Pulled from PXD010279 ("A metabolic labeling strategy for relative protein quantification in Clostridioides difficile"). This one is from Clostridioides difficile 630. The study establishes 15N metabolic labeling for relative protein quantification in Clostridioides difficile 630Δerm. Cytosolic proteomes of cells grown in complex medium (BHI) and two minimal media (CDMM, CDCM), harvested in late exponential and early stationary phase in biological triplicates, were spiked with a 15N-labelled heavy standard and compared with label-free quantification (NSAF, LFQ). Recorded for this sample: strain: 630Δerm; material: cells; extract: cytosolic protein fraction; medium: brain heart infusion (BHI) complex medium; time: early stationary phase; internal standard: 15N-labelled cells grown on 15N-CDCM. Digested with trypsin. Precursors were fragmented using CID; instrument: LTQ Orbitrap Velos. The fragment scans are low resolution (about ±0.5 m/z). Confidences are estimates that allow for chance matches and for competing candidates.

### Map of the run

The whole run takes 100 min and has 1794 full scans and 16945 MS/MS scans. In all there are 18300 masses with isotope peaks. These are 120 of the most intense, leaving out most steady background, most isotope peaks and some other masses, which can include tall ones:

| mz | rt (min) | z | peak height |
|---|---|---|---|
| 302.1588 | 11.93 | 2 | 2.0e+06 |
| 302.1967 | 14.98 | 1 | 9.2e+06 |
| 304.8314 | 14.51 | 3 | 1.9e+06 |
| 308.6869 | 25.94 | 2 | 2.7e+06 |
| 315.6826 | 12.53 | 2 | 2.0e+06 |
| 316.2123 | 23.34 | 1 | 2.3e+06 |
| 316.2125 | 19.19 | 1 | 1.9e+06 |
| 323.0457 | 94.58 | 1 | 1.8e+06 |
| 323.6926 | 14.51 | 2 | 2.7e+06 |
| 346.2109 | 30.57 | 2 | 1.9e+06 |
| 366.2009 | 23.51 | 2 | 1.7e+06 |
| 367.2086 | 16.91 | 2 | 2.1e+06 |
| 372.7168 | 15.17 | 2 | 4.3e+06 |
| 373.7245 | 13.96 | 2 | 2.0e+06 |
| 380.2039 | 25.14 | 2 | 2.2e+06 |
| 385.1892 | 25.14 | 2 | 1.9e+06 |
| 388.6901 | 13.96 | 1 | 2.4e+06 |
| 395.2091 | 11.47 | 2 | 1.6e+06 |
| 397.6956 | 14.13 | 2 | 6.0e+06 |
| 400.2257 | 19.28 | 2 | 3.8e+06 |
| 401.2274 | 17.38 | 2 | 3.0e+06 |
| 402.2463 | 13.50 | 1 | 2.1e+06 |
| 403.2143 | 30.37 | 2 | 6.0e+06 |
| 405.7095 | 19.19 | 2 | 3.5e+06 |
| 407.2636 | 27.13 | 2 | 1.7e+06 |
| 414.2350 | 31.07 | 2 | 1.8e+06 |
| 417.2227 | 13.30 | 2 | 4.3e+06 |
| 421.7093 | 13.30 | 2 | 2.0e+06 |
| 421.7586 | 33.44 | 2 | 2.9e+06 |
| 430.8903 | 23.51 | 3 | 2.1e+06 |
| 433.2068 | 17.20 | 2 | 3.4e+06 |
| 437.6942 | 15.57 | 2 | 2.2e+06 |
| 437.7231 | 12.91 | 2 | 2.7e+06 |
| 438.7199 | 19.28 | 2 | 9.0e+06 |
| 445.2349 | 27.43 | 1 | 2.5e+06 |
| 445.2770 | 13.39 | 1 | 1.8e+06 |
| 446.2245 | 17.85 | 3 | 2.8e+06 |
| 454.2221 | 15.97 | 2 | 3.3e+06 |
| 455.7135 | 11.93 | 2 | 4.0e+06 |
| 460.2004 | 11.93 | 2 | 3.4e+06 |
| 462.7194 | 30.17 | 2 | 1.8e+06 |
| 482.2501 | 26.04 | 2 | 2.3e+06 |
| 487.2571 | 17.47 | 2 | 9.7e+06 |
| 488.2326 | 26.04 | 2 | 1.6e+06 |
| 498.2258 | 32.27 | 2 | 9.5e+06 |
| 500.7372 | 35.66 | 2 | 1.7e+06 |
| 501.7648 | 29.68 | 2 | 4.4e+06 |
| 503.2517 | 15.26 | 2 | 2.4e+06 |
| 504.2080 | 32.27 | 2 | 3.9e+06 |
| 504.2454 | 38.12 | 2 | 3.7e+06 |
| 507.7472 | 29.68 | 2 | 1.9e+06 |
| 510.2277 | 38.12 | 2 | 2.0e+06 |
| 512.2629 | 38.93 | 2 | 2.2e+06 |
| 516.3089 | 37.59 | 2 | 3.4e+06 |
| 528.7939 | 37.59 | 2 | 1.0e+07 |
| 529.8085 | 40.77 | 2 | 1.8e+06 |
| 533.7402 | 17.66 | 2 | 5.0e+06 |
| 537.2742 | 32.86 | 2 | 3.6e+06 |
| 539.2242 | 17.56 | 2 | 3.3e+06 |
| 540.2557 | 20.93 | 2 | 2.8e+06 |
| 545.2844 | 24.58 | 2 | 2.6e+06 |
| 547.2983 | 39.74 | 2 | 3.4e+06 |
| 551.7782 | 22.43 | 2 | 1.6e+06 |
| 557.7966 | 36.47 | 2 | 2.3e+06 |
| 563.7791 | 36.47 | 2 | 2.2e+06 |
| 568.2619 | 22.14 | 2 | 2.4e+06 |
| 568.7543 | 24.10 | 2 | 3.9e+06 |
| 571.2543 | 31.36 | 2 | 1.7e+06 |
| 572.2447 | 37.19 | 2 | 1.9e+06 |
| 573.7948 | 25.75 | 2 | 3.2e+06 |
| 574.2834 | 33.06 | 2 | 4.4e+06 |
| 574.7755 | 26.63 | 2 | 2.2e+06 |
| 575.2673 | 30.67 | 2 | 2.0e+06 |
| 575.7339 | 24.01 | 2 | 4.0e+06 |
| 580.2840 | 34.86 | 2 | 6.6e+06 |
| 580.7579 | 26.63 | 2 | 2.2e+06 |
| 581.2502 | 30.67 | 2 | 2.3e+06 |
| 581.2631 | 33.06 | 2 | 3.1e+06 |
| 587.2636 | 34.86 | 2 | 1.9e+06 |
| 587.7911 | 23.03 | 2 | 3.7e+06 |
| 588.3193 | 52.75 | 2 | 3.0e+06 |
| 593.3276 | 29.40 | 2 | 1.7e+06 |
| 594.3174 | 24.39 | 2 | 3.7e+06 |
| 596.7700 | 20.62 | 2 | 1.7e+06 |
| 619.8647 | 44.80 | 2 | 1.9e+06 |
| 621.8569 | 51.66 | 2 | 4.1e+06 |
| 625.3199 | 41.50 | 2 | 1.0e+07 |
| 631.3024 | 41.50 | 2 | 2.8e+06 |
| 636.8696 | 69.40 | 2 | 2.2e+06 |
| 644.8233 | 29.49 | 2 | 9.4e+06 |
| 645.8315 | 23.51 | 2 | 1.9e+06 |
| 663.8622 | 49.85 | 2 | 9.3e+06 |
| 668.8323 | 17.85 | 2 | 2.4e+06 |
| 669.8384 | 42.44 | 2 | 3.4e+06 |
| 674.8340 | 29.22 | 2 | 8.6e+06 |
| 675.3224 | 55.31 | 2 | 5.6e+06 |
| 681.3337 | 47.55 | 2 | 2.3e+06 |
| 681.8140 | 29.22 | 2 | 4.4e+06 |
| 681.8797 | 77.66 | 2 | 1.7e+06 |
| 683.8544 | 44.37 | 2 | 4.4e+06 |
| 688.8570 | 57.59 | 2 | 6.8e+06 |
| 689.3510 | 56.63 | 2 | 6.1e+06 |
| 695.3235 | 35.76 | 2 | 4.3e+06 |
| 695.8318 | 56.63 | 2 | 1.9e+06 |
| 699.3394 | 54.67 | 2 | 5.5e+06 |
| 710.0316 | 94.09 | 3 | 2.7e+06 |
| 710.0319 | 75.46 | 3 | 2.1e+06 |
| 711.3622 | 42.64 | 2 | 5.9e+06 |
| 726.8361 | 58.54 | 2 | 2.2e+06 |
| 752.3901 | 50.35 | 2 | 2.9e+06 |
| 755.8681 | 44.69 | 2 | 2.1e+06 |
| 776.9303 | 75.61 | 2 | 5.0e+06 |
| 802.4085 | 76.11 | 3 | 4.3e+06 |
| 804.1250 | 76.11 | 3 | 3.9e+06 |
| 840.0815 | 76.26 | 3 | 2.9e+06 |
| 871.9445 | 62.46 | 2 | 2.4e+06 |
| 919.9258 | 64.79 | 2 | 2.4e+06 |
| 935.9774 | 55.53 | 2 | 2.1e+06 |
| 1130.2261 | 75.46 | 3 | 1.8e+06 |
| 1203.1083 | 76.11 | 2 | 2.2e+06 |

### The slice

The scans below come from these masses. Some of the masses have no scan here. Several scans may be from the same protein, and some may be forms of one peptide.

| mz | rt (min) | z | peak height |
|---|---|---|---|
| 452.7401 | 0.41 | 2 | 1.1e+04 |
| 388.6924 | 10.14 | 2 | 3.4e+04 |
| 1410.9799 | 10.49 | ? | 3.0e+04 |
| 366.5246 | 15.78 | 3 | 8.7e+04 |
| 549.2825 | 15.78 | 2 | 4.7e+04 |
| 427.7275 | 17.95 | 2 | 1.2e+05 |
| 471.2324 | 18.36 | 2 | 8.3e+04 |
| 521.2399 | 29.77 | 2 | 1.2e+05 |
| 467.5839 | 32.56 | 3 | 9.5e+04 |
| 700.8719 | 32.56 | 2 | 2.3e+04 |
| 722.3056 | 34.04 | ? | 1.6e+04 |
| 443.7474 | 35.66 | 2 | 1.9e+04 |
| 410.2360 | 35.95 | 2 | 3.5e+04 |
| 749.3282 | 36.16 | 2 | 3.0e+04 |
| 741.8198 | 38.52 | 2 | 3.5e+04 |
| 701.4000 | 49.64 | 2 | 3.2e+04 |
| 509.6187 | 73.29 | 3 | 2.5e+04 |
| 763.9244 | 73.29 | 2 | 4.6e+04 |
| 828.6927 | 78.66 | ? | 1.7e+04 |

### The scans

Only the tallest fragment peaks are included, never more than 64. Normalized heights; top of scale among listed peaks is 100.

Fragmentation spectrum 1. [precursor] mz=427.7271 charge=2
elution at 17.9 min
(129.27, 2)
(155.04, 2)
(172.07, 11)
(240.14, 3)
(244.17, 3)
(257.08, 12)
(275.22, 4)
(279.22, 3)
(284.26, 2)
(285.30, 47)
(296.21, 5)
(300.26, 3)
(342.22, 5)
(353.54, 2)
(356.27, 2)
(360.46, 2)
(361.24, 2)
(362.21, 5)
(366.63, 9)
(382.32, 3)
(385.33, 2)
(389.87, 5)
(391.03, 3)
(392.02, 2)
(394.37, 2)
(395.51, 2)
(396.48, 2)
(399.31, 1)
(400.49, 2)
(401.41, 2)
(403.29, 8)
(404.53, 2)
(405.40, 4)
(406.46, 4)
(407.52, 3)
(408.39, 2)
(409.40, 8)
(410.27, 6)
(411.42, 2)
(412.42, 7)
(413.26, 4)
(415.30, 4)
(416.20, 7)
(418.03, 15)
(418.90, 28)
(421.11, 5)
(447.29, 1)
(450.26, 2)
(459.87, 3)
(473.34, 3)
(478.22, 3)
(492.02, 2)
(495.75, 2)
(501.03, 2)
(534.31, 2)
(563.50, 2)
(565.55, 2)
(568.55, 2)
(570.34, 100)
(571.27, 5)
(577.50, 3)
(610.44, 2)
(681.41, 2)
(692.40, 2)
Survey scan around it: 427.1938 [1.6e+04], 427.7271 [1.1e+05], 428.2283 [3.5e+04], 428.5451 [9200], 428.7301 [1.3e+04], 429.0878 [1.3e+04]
Putative IDs:
#1 GNIPGGSPR: 99%
Matched peaks: y4 = 416.20, y5 = 473.34, y6 = 570.34, b2 = 172.07, b3 = 285.30, b4 = 382.32, b6-H2O = 478.22, a3 = 257.08, parent-H2O 2+ = 418.90, y6 isotope = 571.27

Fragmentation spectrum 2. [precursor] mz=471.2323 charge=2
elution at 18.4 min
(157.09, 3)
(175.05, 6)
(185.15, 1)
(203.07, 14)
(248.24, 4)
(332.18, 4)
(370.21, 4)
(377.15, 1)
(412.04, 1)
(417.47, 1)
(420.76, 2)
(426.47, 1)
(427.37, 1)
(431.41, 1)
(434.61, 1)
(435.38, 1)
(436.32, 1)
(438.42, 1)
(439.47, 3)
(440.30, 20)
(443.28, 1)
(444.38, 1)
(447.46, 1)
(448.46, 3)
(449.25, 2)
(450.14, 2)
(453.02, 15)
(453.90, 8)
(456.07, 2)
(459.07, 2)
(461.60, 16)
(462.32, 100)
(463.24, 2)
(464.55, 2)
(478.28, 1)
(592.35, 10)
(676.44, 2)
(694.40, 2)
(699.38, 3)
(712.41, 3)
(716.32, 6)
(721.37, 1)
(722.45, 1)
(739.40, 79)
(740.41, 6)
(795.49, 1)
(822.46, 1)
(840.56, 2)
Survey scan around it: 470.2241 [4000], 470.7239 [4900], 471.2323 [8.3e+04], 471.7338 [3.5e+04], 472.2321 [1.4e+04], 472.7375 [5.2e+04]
Putative IDs:
#1 TTFNTETK: 99%
Matched peaks: y2 = 248.24, y5 = 592.35, y6 = 739.40, y6 2+ = 370.21, y7 = 840.56, y7 2+ = 420.76, b2 = 203.07, b6 = 694.40, b3-H2O = 332.18, a2 = 175.05, parent-H2O 2+ = 462.32, y6 isotope = 740.41

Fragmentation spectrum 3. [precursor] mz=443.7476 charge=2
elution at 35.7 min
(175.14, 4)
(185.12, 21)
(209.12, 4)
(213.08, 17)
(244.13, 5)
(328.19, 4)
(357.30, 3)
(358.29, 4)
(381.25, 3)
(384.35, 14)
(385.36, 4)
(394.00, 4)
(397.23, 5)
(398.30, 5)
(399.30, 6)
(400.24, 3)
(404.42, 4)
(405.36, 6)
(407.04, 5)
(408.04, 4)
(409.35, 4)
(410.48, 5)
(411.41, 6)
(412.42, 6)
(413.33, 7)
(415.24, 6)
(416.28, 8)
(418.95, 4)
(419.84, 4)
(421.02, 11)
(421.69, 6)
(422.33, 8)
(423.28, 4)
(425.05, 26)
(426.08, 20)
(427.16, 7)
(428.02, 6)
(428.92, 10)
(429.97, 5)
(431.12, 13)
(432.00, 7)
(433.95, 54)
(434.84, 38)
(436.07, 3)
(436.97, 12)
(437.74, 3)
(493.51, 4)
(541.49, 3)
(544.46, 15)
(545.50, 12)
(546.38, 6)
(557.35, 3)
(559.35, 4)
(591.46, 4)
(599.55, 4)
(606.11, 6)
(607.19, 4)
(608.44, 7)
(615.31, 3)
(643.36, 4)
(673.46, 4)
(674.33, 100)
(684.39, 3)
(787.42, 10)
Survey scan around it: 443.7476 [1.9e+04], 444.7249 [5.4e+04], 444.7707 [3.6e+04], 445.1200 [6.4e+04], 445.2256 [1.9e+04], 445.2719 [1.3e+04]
Putative IDs:
#1 VLDDSLPK: 95%
Matched peaks: y2 = 244.13, y3 = 357.30, y5 = 559.35, y6 = 674.33, y7 = 787.42, b2 = 213.08, b3 = 328.19, b6 = 643.36, b4-H2O = 425.05, a2 = 185.12

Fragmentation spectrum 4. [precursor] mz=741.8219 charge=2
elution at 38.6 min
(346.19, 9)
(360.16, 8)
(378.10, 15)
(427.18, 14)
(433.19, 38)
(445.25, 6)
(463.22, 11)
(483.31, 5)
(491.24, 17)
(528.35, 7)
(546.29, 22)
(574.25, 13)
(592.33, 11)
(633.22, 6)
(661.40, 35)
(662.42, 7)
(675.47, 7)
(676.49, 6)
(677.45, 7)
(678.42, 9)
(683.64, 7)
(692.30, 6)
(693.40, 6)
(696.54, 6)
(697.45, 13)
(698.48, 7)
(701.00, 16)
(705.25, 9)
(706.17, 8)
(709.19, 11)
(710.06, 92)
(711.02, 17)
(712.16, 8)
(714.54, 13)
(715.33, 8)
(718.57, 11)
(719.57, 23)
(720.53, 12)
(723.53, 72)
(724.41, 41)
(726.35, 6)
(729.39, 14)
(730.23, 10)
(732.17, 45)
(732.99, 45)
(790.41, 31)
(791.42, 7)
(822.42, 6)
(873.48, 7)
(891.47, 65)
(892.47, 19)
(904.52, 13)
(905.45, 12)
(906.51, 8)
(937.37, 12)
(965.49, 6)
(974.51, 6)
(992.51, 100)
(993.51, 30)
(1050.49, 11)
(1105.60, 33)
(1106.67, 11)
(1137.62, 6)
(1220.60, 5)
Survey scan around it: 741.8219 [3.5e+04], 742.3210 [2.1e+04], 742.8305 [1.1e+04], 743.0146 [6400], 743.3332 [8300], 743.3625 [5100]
Putative IDs:
#1 M(ox)N(deam)DITTEDISGNR: 98%
Matched peaks: y3 = 346.19, y4 = 433.19, y5 = 546.29, y6 = 661.40, y7 = 790.41, y8 = 891.47, y9 = 992.51, y10 = 1105.60, y11 = 1220.60, b3 = 378.10, b4 = 491.24, b5 = 592.33, b7 = 822.42, b8 = 937.37, b9 = 1050.49, b10 = 1137.62, y5-H2O = 528.35, y8-H2O = 873.48, y9-H2O = 974.51, b3-H2O = 360.16, b5-H2O = 574.25, a4 = 463.22, parent-H2O 2+ = 732.99, y6 isotope = 662.42, y7 isotope = 791.42, y8 isotope = 892.47, y9 isotope = 993.51, y10 isotope = 1106.67

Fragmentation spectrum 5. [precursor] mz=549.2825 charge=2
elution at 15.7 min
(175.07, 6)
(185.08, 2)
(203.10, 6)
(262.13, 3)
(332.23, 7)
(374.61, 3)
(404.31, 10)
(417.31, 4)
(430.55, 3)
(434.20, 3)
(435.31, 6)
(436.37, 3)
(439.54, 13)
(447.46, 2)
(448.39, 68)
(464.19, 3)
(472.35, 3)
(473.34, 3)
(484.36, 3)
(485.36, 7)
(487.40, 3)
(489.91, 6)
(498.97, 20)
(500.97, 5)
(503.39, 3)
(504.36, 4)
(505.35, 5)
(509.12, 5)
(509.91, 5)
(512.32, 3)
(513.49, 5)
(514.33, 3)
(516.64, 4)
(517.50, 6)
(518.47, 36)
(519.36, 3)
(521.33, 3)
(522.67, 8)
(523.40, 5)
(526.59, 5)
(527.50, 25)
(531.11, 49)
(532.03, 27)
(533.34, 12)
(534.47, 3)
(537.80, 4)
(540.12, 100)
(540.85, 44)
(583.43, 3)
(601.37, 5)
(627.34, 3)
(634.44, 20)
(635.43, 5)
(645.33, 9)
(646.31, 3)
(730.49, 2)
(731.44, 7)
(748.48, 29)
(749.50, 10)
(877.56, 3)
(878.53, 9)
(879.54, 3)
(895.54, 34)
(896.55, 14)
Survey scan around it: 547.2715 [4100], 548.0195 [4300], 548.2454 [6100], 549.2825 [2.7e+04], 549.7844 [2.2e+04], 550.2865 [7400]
Compared with scan 2, the neutral mass is about 156.10 Da heavier. The peaks in common include that scan's b2. Shifted by that mass, divided by the ion's charge: scan 2's y2 to 404.31 (y3 here), y5 to 748.48 (y6 here), y6 to 895.54 (y7 here), y6 2+ to 448.39 (y7 2+ here), y7 2+ to 498.97 (y8 2+ here).
Putative IDs:
#1 TTFNTETKR: 99%
Matched peaks: y3 = 404.31, y4 = 533.34, y5 = 634.44, y6 = 748.48, y7 = 895.54, y7 2+ = 448.39, y8 2+ = 498.97, b2 = 203.10, b4 = 464.19, y6-H2O = 730.49, y6-NH3 = 731.44, y7-H2O = 877.56, y7-NH3 = 878.53, b2-H2O = 185.08, b3-H2O = 332.23, parent-H2O 2+ = 540.12, y4 isotope = 534.47, y5 isotope = 635.43, y6 isotope = 749.50, y7-NH3 isotope = 879.54, y7 isotope = 896.55

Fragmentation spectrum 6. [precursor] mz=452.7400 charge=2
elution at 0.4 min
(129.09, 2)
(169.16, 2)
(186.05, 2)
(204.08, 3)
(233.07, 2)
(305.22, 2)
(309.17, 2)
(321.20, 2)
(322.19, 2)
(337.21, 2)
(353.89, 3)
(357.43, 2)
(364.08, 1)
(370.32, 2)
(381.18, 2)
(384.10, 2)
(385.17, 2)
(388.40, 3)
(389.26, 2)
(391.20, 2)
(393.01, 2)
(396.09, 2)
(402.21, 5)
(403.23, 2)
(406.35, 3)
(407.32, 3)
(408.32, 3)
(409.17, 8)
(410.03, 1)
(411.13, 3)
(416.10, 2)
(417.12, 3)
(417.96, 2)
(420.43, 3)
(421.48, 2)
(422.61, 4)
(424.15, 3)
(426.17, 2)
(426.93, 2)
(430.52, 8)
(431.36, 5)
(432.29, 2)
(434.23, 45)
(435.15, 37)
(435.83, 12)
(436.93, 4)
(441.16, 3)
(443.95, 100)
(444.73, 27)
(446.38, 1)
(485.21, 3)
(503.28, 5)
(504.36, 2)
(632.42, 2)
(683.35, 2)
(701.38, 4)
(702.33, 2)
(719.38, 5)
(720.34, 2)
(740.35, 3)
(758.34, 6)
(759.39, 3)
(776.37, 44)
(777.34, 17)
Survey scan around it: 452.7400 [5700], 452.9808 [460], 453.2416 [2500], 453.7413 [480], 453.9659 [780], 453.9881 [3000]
Putative IDs:
#1 KGSETPTGK: 99%
Matched peaks: y2 = 204.08, y3 = 305.22, y7 = 719.38, y8 = 776.37, b8-H2O = 740.35, parent-H2O 2+ = 443.95, y7 isotope = 720.34, y8 isotope = 777.34

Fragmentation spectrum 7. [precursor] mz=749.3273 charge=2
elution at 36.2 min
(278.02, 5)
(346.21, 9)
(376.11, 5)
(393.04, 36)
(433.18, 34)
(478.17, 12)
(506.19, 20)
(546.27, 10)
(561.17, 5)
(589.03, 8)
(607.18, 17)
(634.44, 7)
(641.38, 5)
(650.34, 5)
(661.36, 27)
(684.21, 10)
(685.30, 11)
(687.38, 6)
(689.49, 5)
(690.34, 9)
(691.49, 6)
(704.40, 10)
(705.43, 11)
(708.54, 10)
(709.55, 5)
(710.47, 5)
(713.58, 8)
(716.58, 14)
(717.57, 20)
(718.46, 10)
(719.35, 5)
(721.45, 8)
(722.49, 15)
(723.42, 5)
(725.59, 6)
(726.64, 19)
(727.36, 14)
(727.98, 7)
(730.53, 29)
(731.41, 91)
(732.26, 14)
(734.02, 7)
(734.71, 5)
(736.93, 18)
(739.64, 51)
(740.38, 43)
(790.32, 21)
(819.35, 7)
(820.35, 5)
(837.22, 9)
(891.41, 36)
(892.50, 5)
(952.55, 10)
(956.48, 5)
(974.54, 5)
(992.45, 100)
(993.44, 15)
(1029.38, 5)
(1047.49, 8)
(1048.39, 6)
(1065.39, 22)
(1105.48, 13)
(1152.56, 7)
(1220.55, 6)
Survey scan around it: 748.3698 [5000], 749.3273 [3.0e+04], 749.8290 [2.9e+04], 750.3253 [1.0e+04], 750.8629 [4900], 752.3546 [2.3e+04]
Against scan 4, this peptide measures about 15.01 Da heavier. Shared peaks include that scan's y4, y5, y6, y7, y8, y9, y10 and y11. Shifted by that mass: that scan's b3 to 393.04, b4 to 506.19, b5 to 607.18, b7 to 837.22, b9 to 1065.39.
Putative IDs:
#1 M(diox)NDITTEDISGNR: 85%
Matched peaks: y3 = 346.21, y4 = 433.18, y5 = 546.27, y6 = 661.36, y7 = 790.32, y8 = 891.41, y9 = 992.45, y10 = 1105.48, y11 = 1220.55, b2 = 278.02, b3 = 393.04, b4 = 506.19, b5 = 607.18, b7 = 837.22, b9 = 1065.39, b10 = 1152.56, y9-H2O = 974.54, b3-NH3 = 376.11, b7-H2O = 819.35, b9-H2O = 1047.49, a4 = 478.17, parent-H2O 2+ = 740.38, y8 isotope = 892.50, y9 isotope = 993.44

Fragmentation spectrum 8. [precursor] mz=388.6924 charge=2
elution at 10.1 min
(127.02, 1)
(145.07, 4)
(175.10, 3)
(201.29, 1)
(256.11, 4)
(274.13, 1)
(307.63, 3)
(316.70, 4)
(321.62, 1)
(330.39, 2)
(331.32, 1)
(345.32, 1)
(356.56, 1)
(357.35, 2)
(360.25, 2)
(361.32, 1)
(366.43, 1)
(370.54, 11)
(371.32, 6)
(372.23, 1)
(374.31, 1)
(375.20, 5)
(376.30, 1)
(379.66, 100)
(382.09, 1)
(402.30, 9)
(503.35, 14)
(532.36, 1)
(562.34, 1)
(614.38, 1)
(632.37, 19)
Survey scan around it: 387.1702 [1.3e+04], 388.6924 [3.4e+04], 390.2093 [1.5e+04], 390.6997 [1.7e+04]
Putative IDs:
#1 GSETPTGK: 99%
Matched peaks: y4 = 402.30, y5 = 503.35, y6 = 632.37, y6 2+ = 316.70, y7 2+ = 360.25, b2 = 145.07, b4 = 375.20, b3-H2O = 256.11, parent-H2O 2+ = 379.66, b4 isotope = 376.30

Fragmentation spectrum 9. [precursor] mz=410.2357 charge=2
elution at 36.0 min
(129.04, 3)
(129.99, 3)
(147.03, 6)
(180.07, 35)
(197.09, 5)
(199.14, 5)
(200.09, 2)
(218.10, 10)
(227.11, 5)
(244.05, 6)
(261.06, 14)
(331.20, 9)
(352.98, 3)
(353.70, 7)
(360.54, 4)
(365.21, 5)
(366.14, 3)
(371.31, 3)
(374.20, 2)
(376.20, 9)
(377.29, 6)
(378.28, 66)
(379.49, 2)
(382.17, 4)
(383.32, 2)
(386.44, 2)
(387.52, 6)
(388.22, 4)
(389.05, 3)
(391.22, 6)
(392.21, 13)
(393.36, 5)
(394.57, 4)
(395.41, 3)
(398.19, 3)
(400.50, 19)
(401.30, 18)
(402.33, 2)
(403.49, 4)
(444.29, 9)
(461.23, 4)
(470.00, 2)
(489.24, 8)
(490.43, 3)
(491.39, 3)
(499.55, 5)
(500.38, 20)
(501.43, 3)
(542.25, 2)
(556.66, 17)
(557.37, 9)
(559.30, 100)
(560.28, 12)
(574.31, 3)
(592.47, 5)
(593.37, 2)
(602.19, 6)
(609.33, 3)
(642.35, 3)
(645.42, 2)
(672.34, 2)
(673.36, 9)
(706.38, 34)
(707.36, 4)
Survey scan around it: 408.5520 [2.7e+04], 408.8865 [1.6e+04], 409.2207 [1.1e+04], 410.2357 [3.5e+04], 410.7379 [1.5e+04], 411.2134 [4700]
Putative IDs:
#1 LM(ox)DILAK: 98%
Matched peaks: y1 = 147.03, y2 = 218.10, y3 = 331.20, y4 = 444.29, y5 = 559.30, y6 = 706.38, b2 = 261.06, b3 = 376.20, b4 = 489.24, b6 = 673.36, y1-H2O = 129.04, y5-NH3 = 542.25, a4 = 461.23, a5 = 574.31, b4 isotope = 490.43, y5 isotope = 560.28, y6 isotope = 707.36

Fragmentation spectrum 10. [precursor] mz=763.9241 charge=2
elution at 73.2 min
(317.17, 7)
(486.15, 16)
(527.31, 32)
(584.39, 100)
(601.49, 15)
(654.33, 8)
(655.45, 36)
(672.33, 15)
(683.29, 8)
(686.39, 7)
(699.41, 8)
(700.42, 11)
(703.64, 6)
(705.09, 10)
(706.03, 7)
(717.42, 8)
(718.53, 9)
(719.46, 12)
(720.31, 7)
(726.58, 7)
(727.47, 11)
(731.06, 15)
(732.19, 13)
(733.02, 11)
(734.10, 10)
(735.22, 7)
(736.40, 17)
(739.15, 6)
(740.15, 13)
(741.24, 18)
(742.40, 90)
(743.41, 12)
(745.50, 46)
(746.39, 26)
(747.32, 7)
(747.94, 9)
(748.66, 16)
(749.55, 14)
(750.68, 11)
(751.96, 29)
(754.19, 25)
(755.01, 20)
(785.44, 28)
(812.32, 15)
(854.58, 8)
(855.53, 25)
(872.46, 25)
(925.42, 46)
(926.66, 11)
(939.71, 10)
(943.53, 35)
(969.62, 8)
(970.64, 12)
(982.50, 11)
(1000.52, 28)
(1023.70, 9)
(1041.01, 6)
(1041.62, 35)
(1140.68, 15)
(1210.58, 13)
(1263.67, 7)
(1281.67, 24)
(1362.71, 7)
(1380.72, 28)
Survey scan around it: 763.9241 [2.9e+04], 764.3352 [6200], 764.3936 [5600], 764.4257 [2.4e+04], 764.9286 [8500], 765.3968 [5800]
Putative IDs:
#1 SDALVDALSAGPLAVK: 99%
Matched peaks: y3 = 317.17, y5 = 527.31, y6 = 584.39, y7 = 655.45, y8 = 742.40, y9 = 855.53, y11 = 1041.62, y12 = 1140.68, b5 = 486.15, b7 = 672.33, b8 = 785.44, b9 = 872.46, b10 = 943.53, b11 = 1000.52, b13 = 1210.58, b14 = 1281.67, b15 = 1380.72, b7-H2O = 654.33, b9-H2O = 854.58, b10-H2O = 925.42, b11-H2O = 982.50, b14-H2O = 1263.67, b15-H2O = 1362.71, y8 isotope = 743.41

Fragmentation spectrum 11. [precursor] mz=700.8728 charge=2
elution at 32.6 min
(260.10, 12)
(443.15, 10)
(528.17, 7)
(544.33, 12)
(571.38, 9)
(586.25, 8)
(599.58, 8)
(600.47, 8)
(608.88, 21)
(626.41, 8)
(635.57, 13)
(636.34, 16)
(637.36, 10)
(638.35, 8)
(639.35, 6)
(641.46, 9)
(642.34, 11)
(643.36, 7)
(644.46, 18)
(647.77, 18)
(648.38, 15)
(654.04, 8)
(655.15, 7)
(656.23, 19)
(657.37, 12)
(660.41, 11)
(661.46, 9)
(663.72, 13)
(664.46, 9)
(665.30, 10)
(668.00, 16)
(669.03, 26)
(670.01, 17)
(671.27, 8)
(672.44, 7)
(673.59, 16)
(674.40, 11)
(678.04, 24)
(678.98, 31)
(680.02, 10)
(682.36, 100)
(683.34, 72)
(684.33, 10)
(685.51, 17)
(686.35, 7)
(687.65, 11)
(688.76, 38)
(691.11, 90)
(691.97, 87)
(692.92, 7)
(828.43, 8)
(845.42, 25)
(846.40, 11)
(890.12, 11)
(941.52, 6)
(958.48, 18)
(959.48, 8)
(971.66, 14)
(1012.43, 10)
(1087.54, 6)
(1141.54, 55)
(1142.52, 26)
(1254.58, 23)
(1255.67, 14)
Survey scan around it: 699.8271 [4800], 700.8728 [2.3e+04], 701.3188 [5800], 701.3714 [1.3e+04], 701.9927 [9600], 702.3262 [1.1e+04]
Putative IDs:
#1 IAEELGNREEIK: 99%
Matched peaks: y2 = 260.10, y7 = 845.42, y8 = 958.48, y9 = 1087.54, y9 2+ = 544.33, y10 2+ = 608.88, y11 2+ = 644.46, b4 = 443.15, b9 = 1012.43, b10 = 1141.54, b10 2+ = 571.38, b11 = 1254.58, y7-NH3 = 828.43, y8-NH3 = 941.52, a5 = 528.17, y7 isotope = 846.40, y8 isotope = 959.48, b10 isotope = 1142.52, b11 isotope = 1255.67

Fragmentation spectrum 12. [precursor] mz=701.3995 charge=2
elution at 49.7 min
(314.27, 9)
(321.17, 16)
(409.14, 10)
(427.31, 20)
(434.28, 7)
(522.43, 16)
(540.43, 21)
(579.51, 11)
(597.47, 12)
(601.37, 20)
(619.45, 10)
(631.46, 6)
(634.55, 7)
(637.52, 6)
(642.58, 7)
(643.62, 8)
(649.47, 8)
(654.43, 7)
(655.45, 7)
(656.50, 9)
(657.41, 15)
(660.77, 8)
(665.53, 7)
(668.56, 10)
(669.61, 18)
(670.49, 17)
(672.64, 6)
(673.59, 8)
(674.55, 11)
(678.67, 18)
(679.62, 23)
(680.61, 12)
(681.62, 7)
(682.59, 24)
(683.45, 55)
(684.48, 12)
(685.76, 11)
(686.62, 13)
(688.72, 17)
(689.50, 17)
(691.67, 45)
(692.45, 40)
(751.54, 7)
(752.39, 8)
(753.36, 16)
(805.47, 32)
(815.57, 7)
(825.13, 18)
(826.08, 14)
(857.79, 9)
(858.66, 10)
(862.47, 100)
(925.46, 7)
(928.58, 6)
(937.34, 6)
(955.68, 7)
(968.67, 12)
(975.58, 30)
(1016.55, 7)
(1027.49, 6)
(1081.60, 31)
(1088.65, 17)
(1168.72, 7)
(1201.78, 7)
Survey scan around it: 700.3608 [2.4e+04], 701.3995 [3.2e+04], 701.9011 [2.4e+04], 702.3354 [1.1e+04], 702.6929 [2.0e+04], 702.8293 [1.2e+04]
Putative IDs:
#1 TVILIGGENAISSK: 99%
Matched peaks: y3 = 321.17, y4 = 434.28, y6 = 619.45, y8 = 805.47, y9 = 862.47, y10 = 975.58, y11 = 1088.65, y12 = 1201.78, b3 = 314.27, b4 = 427.31, b5 = 540.43, b6 = 597.47, b7 = 654.43, b10 = 968.67, b11 = 1081.60, b12 = 1168.72, b5-H2O = 522.43, b6-H2O = 579.51, y6-H2O or y12 2+ = 601.37

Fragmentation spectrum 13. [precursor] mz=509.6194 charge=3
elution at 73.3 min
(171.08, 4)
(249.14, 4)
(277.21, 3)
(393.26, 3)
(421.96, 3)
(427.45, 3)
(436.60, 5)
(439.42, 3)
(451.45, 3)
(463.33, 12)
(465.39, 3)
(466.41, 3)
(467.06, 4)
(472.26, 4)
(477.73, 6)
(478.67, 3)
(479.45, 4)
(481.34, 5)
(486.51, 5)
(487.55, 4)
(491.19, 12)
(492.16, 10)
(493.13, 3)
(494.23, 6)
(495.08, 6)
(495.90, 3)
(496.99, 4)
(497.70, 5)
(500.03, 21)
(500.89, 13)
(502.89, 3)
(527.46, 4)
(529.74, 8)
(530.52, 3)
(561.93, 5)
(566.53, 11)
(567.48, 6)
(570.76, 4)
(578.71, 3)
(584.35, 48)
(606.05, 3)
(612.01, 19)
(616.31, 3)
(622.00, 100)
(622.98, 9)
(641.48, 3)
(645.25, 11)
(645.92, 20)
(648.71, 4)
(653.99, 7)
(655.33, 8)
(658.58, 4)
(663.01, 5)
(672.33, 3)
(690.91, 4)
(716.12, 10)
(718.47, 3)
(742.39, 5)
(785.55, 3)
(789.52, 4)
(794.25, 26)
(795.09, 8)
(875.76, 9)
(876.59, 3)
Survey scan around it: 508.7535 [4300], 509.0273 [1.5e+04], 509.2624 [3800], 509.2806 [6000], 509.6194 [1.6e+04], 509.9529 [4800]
The same neutral mass as scan 10, at another charge and at about the same time. Recurring here: that scan's b7, b8, y5, y6, y7 and y8.
Putative IDs:
#1 SDALVDALSAGPLAVK: 99%
Matched peaks: y5 = 527.46, y6 = 584.35, y7 = 655.33, y8 = 742.39, y14 2+ = 663.01, b7 = 672.33, b8 = 785.55, b10-H2O 2+ = 463.33

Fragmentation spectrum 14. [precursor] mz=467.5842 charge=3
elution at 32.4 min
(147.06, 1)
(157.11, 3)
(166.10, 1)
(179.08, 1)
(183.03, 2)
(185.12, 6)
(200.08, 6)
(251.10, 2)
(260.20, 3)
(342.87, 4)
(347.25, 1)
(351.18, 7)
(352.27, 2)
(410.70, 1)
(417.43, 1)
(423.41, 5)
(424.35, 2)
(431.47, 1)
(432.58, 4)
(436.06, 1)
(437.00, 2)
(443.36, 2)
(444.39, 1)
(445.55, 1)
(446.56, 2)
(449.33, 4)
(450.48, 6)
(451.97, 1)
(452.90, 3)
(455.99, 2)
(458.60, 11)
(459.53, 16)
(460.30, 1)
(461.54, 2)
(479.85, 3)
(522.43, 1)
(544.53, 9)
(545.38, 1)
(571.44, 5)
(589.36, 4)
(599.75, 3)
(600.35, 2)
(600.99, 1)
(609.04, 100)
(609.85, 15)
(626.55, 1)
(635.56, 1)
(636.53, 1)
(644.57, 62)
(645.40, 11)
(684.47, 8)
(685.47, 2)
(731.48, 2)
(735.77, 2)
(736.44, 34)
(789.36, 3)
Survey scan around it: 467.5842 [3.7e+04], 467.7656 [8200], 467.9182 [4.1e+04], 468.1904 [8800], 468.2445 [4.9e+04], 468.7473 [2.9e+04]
The same neutral mass as scan 11, at another charge and at about the same time. Recurring here: scan 11's b10 2+, y2, y9 2+, y10 2+ and y11 2+.
Putative IDs:
#1 IAEELGNREEIK: 99%
Matched peaks: y2 = 260.20, y7 2+ = 423.41, y8 2+ = 479.85, y9 2+ = 544.53, y10 2+ = 609.04, y11 2+ = 644.57, b2 = 185.12, b10 2+ = 571.44, a2 = 157.11

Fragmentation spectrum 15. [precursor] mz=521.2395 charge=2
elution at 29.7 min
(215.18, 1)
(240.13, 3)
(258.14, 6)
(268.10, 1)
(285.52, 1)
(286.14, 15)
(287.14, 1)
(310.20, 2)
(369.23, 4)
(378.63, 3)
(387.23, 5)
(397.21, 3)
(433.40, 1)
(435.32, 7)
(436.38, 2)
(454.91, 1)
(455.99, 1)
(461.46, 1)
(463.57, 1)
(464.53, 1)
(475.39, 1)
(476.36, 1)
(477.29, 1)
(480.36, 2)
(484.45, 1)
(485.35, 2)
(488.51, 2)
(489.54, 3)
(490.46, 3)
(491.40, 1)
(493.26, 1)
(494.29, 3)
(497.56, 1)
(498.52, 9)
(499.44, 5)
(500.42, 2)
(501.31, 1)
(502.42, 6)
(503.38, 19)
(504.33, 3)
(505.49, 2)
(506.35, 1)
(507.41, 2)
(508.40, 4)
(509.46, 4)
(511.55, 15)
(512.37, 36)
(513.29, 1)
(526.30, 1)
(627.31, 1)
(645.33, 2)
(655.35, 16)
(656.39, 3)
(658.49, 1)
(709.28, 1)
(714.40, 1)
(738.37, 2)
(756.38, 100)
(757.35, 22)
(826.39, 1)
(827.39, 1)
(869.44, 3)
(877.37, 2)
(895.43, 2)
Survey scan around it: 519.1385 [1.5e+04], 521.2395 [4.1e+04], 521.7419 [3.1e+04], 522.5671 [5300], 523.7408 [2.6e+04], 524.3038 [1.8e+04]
Putative IDs:
#1 DGITEESYK: 99%
Matched peaks: y2 = 310.20, y3 = 397.21, y5 = 655.35, y6 = 756.38, y6 2+ = 378.63, y7 = 869.44, y7 2+ = 435.32, b3 = 286.14, b4 = 387.23, y4-H2O = 508.40, b4-H2O = 369.23, a3 = 258.14, parent-H2O 2+ = 512.37, y5 isotope = 656.39, y6 isotope = 757.35

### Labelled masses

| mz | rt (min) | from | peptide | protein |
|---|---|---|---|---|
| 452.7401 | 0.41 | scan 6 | KGSETPTGK | cwp22 |
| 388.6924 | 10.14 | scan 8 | GSETPTGK | cwp22 |
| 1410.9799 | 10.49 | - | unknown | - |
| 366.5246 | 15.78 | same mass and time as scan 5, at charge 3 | TTFNTETKR | cwp22 |
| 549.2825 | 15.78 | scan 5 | TTFNTETKR | cwp22 |
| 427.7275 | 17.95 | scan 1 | GNIPGGSPR | cwp22 |
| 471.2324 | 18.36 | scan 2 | TTFNTETK | cwp22 |
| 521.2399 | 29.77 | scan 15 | DGITEESYK | cwp22 |
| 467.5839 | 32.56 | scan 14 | IAEELGNREEIK | cwp22 |
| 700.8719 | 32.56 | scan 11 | IAEELGNREEIK | cwp22 |
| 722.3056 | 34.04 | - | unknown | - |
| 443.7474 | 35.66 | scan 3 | VLDDSLPK | dnaG |
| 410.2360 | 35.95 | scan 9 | LM(ox)DILAK | cwp22 |
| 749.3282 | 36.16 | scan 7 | M(diox)NDITTEDISGNR | cwp22 |
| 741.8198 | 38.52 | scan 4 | M(ox)N(deam)DITTEDISGNR | cwp22 |
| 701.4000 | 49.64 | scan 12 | TVILIGGENAISSK | cwp22 |
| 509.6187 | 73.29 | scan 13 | SDALVDALSAGPLAVK | cwp22 |
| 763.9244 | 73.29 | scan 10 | SDALVDALSAGPLAVK | cwp22 |
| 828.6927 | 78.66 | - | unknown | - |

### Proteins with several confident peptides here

- Scans 1, 2, 4, 5, 6, 7, 8, 9, 10, 11, 12, 13, 14 and 15: 11 peptides of Cell wall protein cwp22 (cwp22, Q183E7). These scans cover residues 62-70, 85-93, 416-429, 436-444, 457-468, 501-509, 536-548, 579-594 and 638-644 of its 644 residues.